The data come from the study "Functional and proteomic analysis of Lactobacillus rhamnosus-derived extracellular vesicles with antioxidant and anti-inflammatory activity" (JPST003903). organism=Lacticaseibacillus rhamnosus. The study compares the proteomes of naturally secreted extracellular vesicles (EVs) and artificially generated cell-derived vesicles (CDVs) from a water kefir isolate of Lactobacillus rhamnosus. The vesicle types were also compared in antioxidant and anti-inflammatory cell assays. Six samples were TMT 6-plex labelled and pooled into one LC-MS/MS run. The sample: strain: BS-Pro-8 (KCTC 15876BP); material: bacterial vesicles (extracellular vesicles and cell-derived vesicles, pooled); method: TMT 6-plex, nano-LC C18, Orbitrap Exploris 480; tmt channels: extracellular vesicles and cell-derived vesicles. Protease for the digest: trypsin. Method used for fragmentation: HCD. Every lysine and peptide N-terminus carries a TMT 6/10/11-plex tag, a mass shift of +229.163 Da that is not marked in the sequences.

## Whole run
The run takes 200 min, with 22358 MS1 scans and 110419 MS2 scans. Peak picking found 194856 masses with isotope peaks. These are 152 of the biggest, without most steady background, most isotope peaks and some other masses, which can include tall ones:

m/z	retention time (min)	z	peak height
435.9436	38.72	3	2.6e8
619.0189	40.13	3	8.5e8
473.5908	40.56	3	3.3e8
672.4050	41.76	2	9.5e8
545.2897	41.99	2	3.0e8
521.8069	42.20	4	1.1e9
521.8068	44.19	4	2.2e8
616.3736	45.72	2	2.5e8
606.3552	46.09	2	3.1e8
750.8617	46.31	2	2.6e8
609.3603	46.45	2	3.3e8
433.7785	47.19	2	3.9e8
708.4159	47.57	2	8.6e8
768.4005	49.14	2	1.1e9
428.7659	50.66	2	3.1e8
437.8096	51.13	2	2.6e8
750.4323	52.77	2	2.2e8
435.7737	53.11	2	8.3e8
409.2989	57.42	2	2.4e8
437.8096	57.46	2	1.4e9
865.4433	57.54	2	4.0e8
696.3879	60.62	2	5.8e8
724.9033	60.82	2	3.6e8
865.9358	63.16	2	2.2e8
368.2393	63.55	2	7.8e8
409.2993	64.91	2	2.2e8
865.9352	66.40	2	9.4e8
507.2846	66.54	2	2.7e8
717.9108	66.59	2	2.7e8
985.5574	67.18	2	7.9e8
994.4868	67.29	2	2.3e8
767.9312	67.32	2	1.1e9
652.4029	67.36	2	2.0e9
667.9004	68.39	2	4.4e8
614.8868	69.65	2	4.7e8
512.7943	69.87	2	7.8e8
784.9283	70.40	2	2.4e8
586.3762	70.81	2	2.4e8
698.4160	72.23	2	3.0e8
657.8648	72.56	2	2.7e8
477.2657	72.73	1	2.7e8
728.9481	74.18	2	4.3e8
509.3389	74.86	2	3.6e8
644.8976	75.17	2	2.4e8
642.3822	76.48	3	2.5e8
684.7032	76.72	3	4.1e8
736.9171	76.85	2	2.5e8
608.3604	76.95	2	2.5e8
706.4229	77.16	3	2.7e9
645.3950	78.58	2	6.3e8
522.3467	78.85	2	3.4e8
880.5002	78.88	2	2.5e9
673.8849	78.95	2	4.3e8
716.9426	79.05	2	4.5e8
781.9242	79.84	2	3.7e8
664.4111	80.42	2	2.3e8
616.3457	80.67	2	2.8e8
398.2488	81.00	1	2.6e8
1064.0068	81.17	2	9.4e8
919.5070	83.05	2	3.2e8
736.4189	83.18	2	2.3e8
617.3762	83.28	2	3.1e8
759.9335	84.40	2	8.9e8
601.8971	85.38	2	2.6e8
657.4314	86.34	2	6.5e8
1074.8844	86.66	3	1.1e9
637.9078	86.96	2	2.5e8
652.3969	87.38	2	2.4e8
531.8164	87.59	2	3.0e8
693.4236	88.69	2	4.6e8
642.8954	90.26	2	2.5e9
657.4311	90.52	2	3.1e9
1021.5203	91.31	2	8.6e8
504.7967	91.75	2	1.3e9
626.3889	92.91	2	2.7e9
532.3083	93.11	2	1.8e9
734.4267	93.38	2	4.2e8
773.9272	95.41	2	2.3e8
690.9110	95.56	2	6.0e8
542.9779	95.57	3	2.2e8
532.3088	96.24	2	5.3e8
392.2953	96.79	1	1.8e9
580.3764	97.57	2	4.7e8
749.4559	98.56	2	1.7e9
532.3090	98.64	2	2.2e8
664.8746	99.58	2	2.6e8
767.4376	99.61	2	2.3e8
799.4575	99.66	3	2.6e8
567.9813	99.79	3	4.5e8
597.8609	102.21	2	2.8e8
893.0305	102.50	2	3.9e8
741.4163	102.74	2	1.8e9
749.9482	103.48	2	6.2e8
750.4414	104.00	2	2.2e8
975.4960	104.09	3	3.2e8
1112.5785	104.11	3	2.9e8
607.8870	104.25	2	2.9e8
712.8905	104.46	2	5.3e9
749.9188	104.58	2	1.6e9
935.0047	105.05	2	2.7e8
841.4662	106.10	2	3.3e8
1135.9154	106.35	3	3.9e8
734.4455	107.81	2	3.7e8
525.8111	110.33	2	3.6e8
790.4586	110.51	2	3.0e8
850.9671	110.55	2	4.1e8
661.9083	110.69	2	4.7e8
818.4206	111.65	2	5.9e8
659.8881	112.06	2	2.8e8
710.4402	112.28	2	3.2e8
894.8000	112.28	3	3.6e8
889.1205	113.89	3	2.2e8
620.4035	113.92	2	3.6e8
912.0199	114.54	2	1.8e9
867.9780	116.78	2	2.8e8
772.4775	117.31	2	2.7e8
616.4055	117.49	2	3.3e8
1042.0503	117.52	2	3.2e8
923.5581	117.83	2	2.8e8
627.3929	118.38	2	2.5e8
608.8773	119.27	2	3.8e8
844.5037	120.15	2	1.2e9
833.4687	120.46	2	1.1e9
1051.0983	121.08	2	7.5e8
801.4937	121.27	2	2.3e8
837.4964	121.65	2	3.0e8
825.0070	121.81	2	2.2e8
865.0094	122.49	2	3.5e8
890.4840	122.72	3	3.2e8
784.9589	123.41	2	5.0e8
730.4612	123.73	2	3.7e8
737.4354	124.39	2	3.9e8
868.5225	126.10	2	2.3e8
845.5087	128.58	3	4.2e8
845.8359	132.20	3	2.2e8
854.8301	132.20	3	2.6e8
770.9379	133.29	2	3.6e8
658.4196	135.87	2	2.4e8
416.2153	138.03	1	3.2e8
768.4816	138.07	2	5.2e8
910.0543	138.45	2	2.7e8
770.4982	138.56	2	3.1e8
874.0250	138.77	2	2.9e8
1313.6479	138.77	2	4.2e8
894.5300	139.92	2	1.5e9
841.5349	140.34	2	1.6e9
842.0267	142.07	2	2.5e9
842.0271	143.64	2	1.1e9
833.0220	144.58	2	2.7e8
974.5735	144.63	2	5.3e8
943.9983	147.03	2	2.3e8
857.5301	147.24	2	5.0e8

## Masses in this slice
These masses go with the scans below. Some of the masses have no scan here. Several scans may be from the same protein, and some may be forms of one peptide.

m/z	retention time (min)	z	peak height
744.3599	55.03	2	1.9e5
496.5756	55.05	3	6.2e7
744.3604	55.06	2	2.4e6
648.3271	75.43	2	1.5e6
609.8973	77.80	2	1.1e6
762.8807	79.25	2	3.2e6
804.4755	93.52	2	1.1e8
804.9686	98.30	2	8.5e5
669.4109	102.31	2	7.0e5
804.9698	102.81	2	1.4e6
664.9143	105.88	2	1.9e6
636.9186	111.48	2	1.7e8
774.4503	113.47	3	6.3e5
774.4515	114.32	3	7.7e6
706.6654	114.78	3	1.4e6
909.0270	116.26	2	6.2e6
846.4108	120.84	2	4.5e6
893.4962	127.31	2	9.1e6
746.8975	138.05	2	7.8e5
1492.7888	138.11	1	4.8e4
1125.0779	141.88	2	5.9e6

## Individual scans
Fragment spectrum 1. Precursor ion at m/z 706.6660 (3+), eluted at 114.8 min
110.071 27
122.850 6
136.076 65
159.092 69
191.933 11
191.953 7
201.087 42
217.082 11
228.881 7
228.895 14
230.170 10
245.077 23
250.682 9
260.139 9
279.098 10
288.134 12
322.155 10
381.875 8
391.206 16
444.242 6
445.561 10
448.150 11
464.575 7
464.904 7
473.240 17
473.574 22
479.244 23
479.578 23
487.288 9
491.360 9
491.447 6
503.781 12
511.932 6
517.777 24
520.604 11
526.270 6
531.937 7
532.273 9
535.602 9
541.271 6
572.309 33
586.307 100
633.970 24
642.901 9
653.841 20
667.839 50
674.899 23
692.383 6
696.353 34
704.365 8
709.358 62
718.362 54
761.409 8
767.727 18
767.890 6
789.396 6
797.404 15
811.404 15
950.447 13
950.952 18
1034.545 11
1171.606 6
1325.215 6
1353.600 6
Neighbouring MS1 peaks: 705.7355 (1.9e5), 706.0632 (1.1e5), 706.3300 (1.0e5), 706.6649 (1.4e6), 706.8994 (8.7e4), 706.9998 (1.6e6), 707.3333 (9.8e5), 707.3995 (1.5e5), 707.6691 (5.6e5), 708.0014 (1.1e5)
Fragment matches: 444.24: b6²⁺, 1034.55: b7 +F, 517.78: b7²⁺, 1171.61: b8 +H, 586.31: b8²⁺, 667.84: b9²⁺ +Y, 718.36: b10²⁺ +T, 811.40: b11²⁺ +W, 950.45: b13²⁺ +YD, 201.09: y2-H2O, 709.36: b10-H2O²⁺, 217.08: int DE-CO, 245.08: int DE, 260.14: int TW-CO, 279.10: int YD, 288.13: int TW, 110.07: imm(H), 136.08: imm(Y), 159.09: imm(W), 230.17: whole tag, 950.95: b13²⁺ 13C
Leading candidate: TDRDGIFHYTWYDEA 0.99

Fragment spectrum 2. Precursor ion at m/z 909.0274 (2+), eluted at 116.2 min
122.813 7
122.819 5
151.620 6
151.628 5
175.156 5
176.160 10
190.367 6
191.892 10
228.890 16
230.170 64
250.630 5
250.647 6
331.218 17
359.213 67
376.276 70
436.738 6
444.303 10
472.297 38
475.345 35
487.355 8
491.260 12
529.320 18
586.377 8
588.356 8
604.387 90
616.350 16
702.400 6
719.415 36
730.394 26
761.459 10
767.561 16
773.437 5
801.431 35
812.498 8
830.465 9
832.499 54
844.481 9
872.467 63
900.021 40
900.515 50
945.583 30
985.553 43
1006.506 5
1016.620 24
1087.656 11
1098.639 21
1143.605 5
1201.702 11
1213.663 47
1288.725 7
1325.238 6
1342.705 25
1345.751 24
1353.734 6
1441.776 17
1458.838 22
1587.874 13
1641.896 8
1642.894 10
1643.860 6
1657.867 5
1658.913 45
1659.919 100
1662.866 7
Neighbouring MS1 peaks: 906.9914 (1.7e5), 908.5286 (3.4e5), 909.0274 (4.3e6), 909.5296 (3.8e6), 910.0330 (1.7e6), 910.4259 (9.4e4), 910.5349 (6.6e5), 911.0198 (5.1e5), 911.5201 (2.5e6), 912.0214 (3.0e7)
Fragment matches: 376.28: y1 +K, 475.35: y2 +V, 604.39: y3 +E, 719.42: y4 +D, 832.50: y5 +L, 945.58: y6 +I, 1016.62: y7 +A, 1087.66: y8 +A, 1201.70: y9 +N, 1288.73: y10 +S, 1345.75: y11 +G, 1458.84: y12 +L, 359.21: b1 +E, 472.30: b2 +L, 529.32: b3 +G, 616.35: b4 +S, 730.39: b5 +N, 801.43: b6 +A, 872.47: b7 +A, 985.55: b8 +I, 1098.64: b9 +L, 1213.66: b10 +D, 1342.71: b11 +E, 1441.78: b12 +V, 586.38: y3-H2O, 331.22: a1, 444.30: a2, 588.36: a4, 702.40: a5, 773.44: a6, 900.02: p-H2O²⁺, 900.52: p-NH3²⁺, 230.17: whole tag
Leading candidate: ELGSNAAILDEVK 0.99

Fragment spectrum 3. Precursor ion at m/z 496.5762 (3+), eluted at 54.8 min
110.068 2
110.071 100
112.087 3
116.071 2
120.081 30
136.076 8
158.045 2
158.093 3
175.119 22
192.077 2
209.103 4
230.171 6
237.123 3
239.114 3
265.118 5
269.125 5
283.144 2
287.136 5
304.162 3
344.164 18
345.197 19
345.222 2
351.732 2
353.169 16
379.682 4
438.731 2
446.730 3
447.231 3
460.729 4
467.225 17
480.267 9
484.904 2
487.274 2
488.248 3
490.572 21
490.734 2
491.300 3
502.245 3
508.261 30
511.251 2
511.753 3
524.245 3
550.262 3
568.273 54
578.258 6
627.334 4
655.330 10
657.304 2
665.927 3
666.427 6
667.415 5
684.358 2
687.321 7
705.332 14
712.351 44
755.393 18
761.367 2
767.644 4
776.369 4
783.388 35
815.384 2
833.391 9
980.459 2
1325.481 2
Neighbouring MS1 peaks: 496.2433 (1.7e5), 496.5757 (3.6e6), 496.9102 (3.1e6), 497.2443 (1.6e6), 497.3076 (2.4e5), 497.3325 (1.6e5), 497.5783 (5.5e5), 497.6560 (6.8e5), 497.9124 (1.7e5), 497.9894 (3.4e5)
Fragment matches: 175.12: y1 +R, 304.16: y2 +E, 467.23: y3 +Y, 568.27: y4 +T, 705.33: y5 +H, 353.17: y5²⁺, 776.37: y6 +A, 833.39: y7 +G, 980.46: y8 +F, 490.73: y8²⁺, 345.20: b1 +D, 508.26: b2 +Y, 655.33: b3 +F, 712.35: b4 +G, 783.39: b5 +A, 460.73: b6²⁺ +H, 511.25: b7²⁺ +T, 657.30: b9²⁺ +YE, 158.09: y1-NH3, 287.14: y2-NH3, 550.26: y4-H2O, 687.32: y5-H2O, 344.16: y5-H2O²⁺, 379.68: y6-H2O²⁺, 815.38: y7-H2O, 502.25: b7-H2O²⁺, 480.27: a2, 627.33: a3, 684.36: a4, 755.39: a5, 490.57: p-H2O³⁺, 209.10: int AH, 237.12: int TY-CO, 239.11: int HT, 265.12: int TY, 110.07: imm(H), 112.09: imm(R-NH3), 120.08: imm(F), 136.08: imm(Y), 230.17: whole tag, 511.75: b7²⁺ 13C
Leading candidate: DYFGAHTYER 0.99

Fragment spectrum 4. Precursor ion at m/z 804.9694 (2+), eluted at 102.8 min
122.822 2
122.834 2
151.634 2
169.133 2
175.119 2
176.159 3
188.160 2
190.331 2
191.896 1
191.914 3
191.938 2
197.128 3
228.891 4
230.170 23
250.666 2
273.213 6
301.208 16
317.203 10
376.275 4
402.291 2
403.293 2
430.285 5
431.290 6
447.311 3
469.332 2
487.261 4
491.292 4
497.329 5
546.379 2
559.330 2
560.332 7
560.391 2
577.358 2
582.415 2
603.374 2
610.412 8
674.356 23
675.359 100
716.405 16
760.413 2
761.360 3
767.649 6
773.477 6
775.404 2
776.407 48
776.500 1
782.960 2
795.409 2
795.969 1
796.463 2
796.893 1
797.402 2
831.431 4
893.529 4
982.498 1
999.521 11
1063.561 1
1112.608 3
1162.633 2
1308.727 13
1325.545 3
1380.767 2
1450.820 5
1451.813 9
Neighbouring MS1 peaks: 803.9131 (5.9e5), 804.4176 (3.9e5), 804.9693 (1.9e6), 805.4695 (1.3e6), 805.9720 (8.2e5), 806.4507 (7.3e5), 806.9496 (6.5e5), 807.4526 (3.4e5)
Fragment matches: 175.12: y1 +R, 716.41: y6, 831.43: y7 +N[+0.9840], 999.52: y9 +PA, 1112.61: y10 +L, 1308.73: y12 +PV, 301.21: b1 +A, 497.33: b3 +PV, 610.41: b4 +L, 893.53: b7 +PAN[+0.9840], 982.50: y9-NH3, 273.21: a1, 469.33: a3, 582.42: a4, 795.97: p-H2O²⁺, 230.17: whole tag
Leading candidate: APVLPAN[+0.9840]LTQAQR 0.99

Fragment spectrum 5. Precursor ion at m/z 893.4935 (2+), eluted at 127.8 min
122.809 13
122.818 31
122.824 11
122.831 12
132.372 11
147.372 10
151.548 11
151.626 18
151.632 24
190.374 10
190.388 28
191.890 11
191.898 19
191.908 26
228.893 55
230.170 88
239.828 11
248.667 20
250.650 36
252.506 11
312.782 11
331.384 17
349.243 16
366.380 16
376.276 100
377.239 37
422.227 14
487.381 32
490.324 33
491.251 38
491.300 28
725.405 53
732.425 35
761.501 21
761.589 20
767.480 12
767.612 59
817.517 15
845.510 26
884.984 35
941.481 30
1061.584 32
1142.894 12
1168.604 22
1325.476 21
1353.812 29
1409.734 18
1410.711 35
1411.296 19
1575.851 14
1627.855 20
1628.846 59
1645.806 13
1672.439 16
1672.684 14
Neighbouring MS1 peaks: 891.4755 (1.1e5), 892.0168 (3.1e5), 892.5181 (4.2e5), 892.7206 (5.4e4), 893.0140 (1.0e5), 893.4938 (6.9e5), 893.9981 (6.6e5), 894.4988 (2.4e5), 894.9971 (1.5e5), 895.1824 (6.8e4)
Fragment matches: 376.28: y1 +K, 491.30: y2 +D, 725.41: y4 +AY, 941.48: y6 +TD, 1168.60: y8 +NI, 377.24: b1 +F, 490.32: b2 +L, 732.43: b4 +QN, 845.51: b5 +I, 1061.58: b7 +TD, 1410.71: b10 +AYD, 349.24: a1, 817.52: a5, 884.98: p-NH3²⁺, 230.17: whole tag
Leading candidate: FLQNITDAYDK 0.99

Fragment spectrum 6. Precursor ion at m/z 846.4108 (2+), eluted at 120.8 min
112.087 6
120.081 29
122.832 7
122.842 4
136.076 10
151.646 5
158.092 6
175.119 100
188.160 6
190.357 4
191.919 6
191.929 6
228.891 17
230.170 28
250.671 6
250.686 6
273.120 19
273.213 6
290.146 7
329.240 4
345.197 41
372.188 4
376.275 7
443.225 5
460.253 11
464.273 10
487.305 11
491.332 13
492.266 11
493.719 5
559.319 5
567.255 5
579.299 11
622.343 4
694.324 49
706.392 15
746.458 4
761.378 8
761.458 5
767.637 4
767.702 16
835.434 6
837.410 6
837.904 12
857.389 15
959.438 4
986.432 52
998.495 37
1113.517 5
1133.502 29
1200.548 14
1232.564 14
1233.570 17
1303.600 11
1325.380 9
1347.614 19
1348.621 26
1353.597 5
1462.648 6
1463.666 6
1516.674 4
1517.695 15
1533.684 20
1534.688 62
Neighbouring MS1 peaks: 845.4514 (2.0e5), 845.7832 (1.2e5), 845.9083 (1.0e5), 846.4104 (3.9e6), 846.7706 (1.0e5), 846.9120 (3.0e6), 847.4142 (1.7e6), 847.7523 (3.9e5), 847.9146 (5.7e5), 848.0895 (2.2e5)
Fragment matches: 175.12: y1 +R, 290.15: y2 +D, 460.25: y4 +AV, 559.32: y5 +V, 706.39: y6 +F, 835.43: y7 +E, 998.50: y8 +Y, 1113.52: y9 +D, 1200.55: y10 +S, 1347.61: y11 +F, 345.20: b1 +D, 492.27: b2 +F, 579.30: b3 +S, 694.32: b4 +D, 857.39: b5 +Y, 986.43: b6 +E, 1133.50: b7 +F, 1232.56: b8 +V, 1303.60: b9 +A, 1517.70: b11 +VD, 158.09: y1-NH3, 273.12: y2-NH3, 372.19: y3-NH3, 443.23: y4-NH3, 464.27: a2, 837.41: p-H2O²⁺, 837.90: p-NH3²⁺, 112.09: imm(R-NH3), 120.08: imm(F), 136.08: imm(Y), 230.17: whole tag, 1233.57: b8 13C, 1348.62: y11 13C
Leading candidate: DFSDYEFVAVDR 0.99

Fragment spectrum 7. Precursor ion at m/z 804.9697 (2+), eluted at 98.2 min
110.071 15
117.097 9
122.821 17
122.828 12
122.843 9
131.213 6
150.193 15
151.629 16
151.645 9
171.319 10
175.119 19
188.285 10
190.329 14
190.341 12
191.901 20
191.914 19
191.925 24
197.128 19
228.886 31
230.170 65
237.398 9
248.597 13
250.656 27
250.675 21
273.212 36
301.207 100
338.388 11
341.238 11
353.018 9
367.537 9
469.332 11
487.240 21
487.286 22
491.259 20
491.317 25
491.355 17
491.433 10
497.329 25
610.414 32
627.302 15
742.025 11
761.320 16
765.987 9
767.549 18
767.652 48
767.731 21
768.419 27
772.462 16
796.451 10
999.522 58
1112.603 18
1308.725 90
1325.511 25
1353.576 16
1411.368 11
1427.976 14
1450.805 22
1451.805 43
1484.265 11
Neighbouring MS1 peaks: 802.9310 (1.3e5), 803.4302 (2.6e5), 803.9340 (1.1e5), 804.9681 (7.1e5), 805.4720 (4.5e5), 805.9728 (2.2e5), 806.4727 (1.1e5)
Fragment matches: 175.12: y1 +R, 999.52: y9, 1112.60: y10 +L, 1308.73: y12 +PV, 301.21: b1 +A, 497.33: b3 +PV, 610.41: b4 +L, 491.26: y9-H2O²⁺, 273.21: a1, 469.33: a3, 796.45: p-NH3²⁺, 230.17: whole tag
Leading candidate: APVLPANLTQAQ[+0.9840]R 0.15 / APVLPANLTQ[+0.9840]AQR 0.10 / APVLPAN[+0.9840]LTQAQR 0.10
Positional isomers that this scan does not fully resolve.

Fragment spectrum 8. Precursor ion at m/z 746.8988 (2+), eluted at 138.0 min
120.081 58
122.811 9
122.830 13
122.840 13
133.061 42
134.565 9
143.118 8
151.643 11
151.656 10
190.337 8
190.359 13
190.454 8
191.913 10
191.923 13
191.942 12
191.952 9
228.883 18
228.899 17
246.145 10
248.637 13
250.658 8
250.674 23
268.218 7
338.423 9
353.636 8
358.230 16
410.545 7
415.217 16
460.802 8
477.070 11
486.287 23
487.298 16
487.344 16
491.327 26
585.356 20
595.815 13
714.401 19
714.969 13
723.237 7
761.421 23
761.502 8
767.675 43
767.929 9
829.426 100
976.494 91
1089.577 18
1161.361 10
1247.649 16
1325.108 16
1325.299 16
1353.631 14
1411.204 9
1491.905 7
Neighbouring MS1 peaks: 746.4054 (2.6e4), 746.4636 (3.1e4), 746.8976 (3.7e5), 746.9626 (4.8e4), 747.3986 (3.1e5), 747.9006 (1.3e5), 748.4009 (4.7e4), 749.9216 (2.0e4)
Fragment matches: 133.06: y1 +N, 246.15: y2 +L, 358.23: b1 +Q, 486.29: b2 +Q, 585.36: b3 +V, 714.40: b4 +E, 829.43: b5 +D, 976.49: b6 +F, 1089.58: b7 +I, 1247.65: b9 +TG, 120.08: imm(F)
Leading candidate: QQVEDFITGLN 0.99

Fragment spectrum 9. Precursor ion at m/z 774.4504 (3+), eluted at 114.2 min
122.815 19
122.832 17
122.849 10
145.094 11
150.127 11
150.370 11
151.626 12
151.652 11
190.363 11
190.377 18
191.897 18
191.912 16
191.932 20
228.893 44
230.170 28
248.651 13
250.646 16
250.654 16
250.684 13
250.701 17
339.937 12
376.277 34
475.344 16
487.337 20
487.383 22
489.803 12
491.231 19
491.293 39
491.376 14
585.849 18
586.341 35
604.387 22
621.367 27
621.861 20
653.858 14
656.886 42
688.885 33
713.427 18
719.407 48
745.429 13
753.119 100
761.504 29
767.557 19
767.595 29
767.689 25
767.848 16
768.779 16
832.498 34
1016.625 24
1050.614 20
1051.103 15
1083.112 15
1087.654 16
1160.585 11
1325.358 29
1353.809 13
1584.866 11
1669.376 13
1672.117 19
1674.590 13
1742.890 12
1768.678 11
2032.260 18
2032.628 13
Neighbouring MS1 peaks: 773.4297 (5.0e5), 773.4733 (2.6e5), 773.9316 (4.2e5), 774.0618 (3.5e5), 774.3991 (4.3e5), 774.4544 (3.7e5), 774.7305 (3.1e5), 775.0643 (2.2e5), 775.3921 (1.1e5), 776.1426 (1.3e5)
Relative to scan 2, the neutral mass is about 504.29 Da heavier. Shared peaks include that scan's y1, y2, y3, y4, y5, y7 and y8.
Fragment matches: 376.28: y1 +K, 475.34: y2 +V, 604.39: y3 +E, 719.41: y4 +D, 832.50: y5 +L, 1016.63: y7 +AI, 1087.65: y8 +A, 688.89: b9²⁺, 745.43: b10²⁺ +I, 753.12: p-CH4SO³⁺, 768.78: p-NH3³⁺, 230.17: whole tag
Leading candidate: M[+15.9949]KELGSNAAILDEVK 0.99

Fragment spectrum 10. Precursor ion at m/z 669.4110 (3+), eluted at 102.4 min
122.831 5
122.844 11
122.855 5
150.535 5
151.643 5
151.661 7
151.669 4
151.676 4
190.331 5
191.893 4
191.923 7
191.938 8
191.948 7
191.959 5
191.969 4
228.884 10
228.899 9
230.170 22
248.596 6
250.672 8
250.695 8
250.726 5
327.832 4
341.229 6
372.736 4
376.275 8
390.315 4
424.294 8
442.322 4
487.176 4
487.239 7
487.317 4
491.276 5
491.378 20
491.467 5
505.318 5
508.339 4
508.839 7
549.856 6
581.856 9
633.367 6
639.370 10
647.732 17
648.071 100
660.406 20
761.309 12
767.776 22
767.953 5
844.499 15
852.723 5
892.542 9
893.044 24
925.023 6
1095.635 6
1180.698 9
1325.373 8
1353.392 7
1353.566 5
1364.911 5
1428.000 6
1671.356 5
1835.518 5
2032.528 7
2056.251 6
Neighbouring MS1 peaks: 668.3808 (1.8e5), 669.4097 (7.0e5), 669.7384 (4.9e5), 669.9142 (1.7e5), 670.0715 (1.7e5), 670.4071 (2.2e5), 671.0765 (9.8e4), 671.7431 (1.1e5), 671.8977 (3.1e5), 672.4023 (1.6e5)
Fragment matches: 376.28: y1 +K, 505.32: y2 +E, 844.50: y5 +PEI, 424.29: b3²⁺ +FIK, 508.34: b5²⁺ +PA, 581.86: b6²⁺ +M[+15.9949], 648.07: p-CH4SO³⁺, 230.17: whole tag
Leading candidate: FIKPAM[+15.9949]PEIEK 0.30

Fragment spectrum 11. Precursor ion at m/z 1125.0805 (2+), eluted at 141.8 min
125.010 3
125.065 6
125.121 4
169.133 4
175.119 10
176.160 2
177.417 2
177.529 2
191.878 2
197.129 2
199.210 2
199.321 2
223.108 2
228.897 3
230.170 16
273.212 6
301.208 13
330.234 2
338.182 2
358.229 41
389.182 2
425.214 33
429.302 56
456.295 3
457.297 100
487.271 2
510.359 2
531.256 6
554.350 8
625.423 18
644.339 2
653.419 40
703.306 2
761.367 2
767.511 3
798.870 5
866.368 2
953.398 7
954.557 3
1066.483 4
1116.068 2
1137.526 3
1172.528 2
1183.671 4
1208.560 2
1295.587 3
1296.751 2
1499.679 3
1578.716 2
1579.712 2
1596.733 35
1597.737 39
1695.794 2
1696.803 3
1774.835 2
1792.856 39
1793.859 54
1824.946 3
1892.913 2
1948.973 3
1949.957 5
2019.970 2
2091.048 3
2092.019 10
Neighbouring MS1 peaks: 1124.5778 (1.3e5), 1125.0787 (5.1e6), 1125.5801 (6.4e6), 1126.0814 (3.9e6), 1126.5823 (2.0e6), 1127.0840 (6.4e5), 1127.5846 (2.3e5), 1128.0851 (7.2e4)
Fragment matches: 175.12: y1 +R, 338.18: y2 +Y, 425.21: y3 +S, 703.31: y5 +YD, 866.37: y6 +Y, 953.40: y7 +S, 1066.48: y8 +I, 1137.53: y9 +A, 1208.56: y10 +A, 1295.59: y11 +S, 1499.68: y13 +GF, 1596.73: y14 +P, 798.87: y14²⁺, 1695.79: y15 +V, 1792.86: y16 +P, 301.21: b1 +A, 358.23: b2 +G, 457.30: b3 +V, 554.35: b4 +P, 653.42: b5 +V, 954.56: b8 +PGF, 1183.67: b11 +SAA, 1296.75: b12 +I, 1824.95: b16, 1578.72: y14-H2O, 1579.71: y14-NH3, 1774.84: y16-H2O, 273.21: a1, 330.23: a2, 429.30: a3, 625.42: a5, 1116.07: p-H2O²⁺, 169.13: int VP-CO, 197.13: int VP, 389.18: int PGFS, 531.26: int PGFSAA, 230.17: whole tag, 1597.74: y14 13C, 1696.80: y15 13C, 1793.86: y16 13C
Leading candidate: AGVPVPGFSAAISYYDSYR 0.99

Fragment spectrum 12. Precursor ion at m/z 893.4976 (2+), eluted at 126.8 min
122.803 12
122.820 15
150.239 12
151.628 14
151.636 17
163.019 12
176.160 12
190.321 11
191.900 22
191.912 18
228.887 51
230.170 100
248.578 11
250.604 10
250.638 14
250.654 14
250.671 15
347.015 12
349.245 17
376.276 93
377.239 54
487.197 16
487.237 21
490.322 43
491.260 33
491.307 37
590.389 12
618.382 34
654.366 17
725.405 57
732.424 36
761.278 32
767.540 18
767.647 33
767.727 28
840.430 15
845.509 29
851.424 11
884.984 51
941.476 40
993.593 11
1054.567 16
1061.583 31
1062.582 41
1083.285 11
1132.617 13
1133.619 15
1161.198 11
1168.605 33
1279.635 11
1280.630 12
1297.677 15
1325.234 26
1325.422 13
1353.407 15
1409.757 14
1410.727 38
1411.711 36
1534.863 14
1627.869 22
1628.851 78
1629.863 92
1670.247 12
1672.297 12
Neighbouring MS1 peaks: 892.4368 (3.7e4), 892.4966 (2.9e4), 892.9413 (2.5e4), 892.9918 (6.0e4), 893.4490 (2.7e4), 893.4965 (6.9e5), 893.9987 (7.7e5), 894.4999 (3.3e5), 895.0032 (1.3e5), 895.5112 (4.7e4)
Same precursor as scan 5. Shared peaks include that scan's b4, b5, b7, y1, y2, y4, y6 and y8.
Fragment matches: 376.28: y1 +K, 491.31: y2 +D, 654.37: y3 +Y, 725.41: y4 +A, 840.43: y5 +D, 941.48: y6 +T, 1054.57: y7 +I, 1168.61: y8 +N, 1409.76: y10 +LQ, 377.24: b1 +F, 490.32: b2 +L, 618.38: b3 +Q, 732.42: b4 +N, 845.51: b5 +I, 1061.58: b7 +TD, 1132.62: b8 +A, 1279.64: y9-NH3, 349.25: a1, 590.39: a3, 884.98: p-NH3²⁺, 230.17: whole tag, 1062.58: b7 13C, 1133.62: b8 13C, 1280.63: y9-NH3 13C
Leading candidate: FLQNITDAYDK 0.99

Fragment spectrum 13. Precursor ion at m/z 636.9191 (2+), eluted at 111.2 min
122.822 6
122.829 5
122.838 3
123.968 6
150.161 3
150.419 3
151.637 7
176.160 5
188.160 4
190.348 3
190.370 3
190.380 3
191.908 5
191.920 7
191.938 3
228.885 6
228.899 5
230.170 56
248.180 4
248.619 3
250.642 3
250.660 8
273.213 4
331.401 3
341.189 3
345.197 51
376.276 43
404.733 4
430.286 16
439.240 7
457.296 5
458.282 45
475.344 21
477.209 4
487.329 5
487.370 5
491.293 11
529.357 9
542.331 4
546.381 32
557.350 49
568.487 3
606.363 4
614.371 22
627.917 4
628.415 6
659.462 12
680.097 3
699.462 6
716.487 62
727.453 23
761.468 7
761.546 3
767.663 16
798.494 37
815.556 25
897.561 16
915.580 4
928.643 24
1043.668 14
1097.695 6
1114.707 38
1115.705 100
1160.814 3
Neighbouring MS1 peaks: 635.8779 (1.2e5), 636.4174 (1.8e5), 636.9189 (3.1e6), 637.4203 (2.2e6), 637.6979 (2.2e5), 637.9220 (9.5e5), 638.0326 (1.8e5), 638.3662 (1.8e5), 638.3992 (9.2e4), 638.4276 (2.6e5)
Fragment matches: 376.28: y1 +K, 475.34: y2 +V, 546.38: y3 +A, 659.46: y4 +L, 716.49: y5 +G, 815.56: y6 +V, 928.64: y7 +L, 345.20: b1 +D, 458.28: b2 +L, 557.35: b3 +V, 614.37: b4 +G, 727.45: b5 +L, 798.49: b6 +A, 897.56: b7 +V, 699.46: y5-NH3, 430.29: a2, 529.36: a3, 627.92: p-H2O²⁺, 230.17: whole tag
Leading candidate: DLVGLAVK 0.99

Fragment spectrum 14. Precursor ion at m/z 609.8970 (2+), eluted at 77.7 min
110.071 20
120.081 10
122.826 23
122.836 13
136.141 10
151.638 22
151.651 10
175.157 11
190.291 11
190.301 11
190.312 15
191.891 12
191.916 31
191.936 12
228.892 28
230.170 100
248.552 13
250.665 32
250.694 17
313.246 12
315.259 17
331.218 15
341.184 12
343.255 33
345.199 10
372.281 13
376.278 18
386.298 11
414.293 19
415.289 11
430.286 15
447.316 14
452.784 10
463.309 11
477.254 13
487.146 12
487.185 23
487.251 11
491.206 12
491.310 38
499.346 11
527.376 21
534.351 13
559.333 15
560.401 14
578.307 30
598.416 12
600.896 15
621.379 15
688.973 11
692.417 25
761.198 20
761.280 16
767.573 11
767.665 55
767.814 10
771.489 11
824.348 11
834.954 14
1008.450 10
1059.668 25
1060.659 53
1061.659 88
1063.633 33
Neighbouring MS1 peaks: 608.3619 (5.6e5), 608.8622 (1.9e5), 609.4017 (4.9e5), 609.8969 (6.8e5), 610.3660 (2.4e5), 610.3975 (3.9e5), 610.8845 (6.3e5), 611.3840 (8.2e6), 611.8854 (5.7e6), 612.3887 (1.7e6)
Fragment matches: 376.28: y1 +K, 463.31: y2 +S, 534.35: y3 +A, 621.38: y4 +S, 692.42: y5 +A, 343.26: b1 +L, 414.29: b2 +A, 527.38: b3 +I, 598.42: b4 +A, 315.26: a1, 386.30: a2, 600.90: p-H2O²⁺, 230.17: whole tag
Leading candidate: LAIASASK 0.99

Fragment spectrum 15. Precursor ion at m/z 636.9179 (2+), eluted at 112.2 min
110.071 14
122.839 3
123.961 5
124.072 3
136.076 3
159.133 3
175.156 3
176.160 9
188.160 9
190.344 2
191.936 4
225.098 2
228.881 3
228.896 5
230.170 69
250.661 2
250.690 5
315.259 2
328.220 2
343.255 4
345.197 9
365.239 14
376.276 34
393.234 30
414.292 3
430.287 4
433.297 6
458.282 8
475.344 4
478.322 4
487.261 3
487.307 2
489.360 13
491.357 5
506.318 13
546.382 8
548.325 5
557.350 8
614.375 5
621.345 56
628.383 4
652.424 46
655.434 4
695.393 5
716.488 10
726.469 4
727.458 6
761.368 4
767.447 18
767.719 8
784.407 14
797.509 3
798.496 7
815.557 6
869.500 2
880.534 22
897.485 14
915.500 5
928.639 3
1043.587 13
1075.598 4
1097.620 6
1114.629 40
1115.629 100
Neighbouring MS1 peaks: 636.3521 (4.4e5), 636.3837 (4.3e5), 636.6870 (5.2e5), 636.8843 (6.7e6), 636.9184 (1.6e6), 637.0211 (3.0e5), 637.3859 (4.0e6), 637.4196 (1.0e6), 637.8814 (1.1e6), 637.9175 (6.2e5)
Same precursor as scan 13. The peaks in common include scan 13's b5, b6, y1, y2, y3, y5, y6 and y7.
Fragment matches: 376.28: y1 +K, 475.34: y2 +V, 546.38: y3 +A, 716.49: y5 +GL, 815.56: y6 +V, 928.64: y7 +L, 345.20: b1 +D, 458.28: b2 +L, 557.35: b3 +V, 614.38: b4 +G, 727.46: b5 +L, 798.50: b6 +A, 430.29: a2, 230.17: whole tag
Leading candidate: DLVGLAVK 0.99

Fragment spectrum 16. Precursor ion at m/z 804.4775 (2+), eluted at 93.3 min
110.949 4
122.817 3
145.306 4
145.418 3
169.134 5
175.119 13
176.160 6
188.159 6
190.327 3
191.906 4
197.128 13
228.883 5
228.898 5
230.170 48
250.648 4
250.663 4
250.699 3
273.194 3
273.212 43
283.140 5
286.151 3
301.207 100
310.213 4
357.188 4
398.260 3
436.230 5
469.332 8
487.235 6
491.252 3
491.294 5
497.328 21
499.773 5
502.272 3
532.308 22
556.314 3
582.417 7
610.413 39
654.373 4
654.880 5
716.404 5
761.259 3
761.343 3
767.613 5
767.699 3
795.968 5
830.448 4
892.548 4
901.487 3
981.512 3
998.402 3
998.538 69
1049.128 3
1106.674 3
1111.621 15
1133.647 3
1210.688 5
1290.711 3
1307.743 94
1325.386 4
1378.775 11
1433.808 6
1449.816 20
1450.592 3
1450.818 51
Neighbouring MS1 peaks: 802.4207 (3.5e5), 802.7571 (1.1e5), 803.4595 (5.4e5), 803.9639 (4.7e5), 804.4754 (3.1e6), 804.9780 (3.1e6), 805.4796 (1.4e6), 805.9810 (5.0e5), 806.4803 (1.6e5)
Against scan 4, the neutral mass is about 0.98 Da lighter. Recurring here: scan 4's b1, b3, b4, y1 and y6. Shifted by that mass: scan 4's b7 to 892.55, y7 to 830.45, y9 to 998.54, y10 to 1111.62, y12 to 1307.74.
Fragment matches: 175.12: y1 +R, 502.27: y4 +QAQ, 716.40: y6 +LT, 830.45: y7 +N, 901.49: y8 +A, 998.54: y9 +P, 499.77: y9²⁺, 1111.62: y10 +L, 556.31: y10²⁺, 1210.69: y11 +V, 1307.74: y12 +P, 654.37: y12²⁺, 301.21: b1 +A, 398.26: b2 +P, 497.33: b3 +V, 610.41: b4 +L, 892.55: b7 +PAN, 1106.67: b9 +LT, 286.15: y2-NH3, 357.19: y3-NH3, 981.51: y9-NH3, 1290.71: y12-NH3, 273.21: a1, 469.33: a3, 582.42: a4, 795.97: p-NH3²⁺, 169.13: int PV-CO, 197.13: int PV, 283.14: int PAN, 310.21: int PVL, 230.17: whole tag, 654.88: y12²⁺ 13C
Leading candidate: APVLPANLTQAQR 0.99

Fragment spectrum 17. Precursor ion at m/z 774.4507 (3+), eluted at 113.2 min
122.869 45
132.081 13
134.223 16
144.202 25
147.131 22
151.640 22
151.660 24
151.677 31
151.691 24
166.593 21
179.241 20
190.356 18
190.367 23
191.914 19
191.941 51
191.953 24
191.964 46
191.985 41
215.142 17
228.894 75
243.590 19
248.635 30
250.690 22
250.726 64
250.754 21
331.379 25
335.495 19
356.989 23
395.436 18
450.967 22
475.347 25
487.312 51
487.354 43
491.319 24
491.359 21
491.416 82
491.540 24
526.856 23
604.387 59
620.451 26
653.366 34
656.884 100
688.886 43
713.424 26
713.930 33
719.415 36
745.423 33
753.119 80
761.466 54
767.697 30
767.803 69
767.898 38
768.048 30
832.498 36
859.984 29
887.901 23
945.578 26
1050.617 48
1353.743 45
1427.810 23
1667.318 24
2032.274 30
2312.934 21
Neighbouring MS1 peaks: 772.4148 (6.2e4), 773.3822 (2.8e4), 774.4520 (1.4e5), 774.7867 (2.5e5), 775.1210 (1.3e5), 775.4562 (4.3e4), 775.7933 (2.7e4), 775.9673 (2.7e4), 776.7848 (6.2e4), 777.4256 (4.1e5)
Same precursor as scan 9. The peaks in common include scan 9's b9²⁺, b10²⁺, y2, y3, y4 and y5.
Fragment matches: 475.35: y2 +VK, 604.39: y3 +E, 719.42: y4 +D, 832.50: y5 +L, 945.58: y6 +I, 653.37: b8²⁺, 688.89: b9²⁺ +A, 745.42: b10²⁺ +I, 753.12: p-CH4SO³⁺
Leading candidate: M[+15.9949]KELGSNAAILDEVK 0.90

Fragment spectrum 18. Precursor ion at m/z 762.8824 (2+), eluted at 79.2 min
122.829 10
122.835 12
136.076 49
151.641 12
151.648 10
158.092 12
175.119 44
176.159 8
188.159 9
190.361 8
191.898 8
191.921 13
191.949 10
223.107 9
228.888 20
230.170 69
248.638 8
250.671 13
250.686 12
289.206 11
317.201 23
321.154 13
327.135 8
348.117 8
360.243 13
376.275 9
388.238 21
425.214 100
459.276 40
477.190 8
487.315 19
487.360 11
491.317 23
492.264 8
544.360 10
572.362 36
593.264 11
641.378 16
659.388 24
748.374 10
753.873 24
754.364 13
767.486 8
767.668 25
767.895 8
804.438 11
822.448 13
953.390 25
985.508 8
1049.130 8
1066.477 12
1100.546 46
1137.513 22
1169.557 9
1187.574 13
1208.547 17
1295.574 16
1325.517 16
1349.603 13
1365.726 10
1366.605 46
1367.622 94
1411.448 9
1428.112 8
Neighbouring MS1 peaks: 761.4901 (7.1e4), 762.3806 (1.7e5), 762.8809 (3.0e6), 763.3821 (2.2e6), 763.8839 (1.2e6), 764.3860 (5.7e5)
Against scan 11, this peptide measures about 724.40 Da lighter. Shared peaks include scan 11's y1, y3, y7, y8, y9 and y10. Moved by the same mass: that scan's b11 to 459.28 (b3 here), b12 to 572.36 (b4 here), b16 to 1100.55 (b8 here).
Fragment matches: 175.12: y1 +R, 425.21: y3 +SY, 953.39: y7, 1066.48: y8 +I, 1137.51: y9 +A, 1208.55: y10 +A, 317.20: b1 +S, 388.24: b2 +A, 459.28: b3 +A, 572.36: b4 +I, 659.39: b5 +S, 822.45: b6 +Y, 985.51: b7 +Y, 1100.55: b8 +D, 1187.57: b9 +S, 158.09: y1-NH3, 321.15: y2-NH3, 641.38: b5-H2O, 804.44: b6-H2O, 1169.56: b9-H2O, 289.21: a1, 360.24: a2, 544.36: a4, 753.87: p-H2O²⁺, 754.36: p-NH3²⁺, 327.14: int YY, 136.08: imm(Y), 230.17: whole tag
Leading candidate: SAAISYYDSYR 0.99

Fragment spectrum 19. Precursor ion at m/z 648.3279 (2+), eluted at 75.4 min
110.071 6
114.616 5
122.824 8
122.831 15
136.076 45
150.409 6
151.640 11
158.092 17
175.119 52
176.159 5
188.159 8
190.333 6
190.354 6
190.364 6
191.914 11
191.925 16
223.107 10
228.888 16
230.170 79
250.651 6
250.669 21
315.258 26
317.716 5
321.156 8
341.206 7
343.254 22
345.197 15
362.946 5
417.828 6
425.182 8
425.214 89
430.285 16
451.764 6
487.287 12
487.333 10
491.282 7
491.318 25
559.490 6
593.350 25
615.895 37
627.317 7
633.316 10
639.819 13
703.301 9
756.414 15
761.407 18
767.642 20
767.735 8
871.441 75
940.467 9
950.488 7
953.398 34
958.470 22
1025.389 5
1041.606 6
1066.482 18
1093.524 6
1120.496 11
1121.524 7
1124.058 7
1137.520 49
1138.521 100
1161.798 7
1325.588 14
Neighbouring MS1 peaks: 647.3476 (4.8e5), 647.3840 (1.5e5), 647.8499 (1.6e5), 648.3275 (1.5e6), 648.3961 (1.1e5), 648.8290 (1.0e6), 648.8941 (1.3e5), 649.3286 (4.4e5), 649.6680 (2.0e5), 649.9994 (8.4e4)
Compared with scan 18, this peptide measures about 229.11 Da lighter. The peaks in common include scan 18's y1, y3 and y7. Moved by the same mass: scan 18's b4 to 343.25 (b1 here), b5 to 430.29 (b2 here), b6 to 593.35 (b3 here), b7 to 756.41 (b4 here), b8 to 871.44 (b5 here).
Fragment matches: 175.12: y1 +R, 425.21: y3 +SY, 703.30: y5 +YD, 953.40: y7 +SY, 343.25: b1 +I, 430.29: b2 +S, 593.35: b3 +Y, 756.41: b4 +Y, 871.44: b5 +D, 958.47: b6 +S, 158.09: y1-NH3, 321.16: y2-NH3, 940.47: b6-H2O, 315.26: a1, 639.82: p-NH3²⁺, 136.08: imm(Y), 230.17: whole tag
Leading candidate: ISYYDSYR 0.99

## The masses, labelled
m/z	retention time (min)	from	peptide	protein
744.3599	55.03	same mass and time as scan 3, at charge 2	DYFGAHTYER	gndA
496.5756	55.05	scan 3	DYFGAHTYER	gndA
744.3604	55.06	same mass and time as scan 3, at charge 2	DYFGAHTYER	gndA
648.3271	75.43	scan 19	ISYYDSYR	gndA
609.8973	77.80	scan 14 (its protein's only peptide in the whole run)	LAIASASK	pgmB (rests on one peptide)
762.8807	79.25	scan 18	SAAISYYDSYR	gndA
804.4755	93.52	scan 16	APVLPANLTQAQR	gndA
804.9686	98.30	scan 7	APVLPANLTQAQ[+0.9840]R (only a guess)	gndA, if the peptide is right
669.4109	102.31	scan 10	FIKPAM[+15.9949]PEIEK (only a guess)	Thioredoxin (A0A0E3CSG1), if the peptide is right
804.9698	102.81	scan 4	APVLPAN[+0.9840]LTQAQR	gndA
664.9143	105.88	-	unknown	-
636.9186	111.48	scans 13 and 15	DLVGLAVK	gndA
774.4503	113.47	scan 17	M[+15.9949]KELGSNAAILDEVK	Thioredoxin (A0A0E3CSG1)
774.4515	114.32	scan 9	M[+15.9949]KELGSNAAILDEVK	Thioredoxin (A0A0E3CSG1)
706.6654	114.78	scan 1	TDRDGIFHYTWYDEA	gndA
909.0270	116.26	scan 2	ELGSNAAILDEVK	Thioredoxin (A0A0E3CSG1)
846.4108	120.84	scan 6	DFSDYEFVAVDR	Thioredoxin (A0A0E3CSG1)
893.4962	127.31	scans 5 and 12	FLQNITDAYDK	gndA
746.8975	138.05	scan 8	QQVEDFITGLN	Thioredoxin (A0A0E3CSG1)
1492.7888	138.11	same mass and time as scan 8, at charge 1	QQVEDFITGLN	Thioredoxin (A0A0E3CSG1)
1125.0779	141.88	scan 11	AGVPVPGFSAAISYYDSYR	gndA

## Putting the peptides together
- Scans 1, 3, 4, 5, 11, 12, 13, 15, 16, 18 and 19: 8 peptides of 6-phosphogluconate dehydrogenase, decarboxylating (gndA, A0A2A5L6Z9). These scans cover residues 372-382 and 408-472 of its 472 residues. Scan 7 may belong here too.
- Scans 2, 6, 8, 9 and 17: 4 peptides of Thioredoxin (BWR10_08385, A0A0E3CSG1). These scans cover residues 1-15, 45-56 and 95-105 of its 105 residues. Scan 10 may belong here too.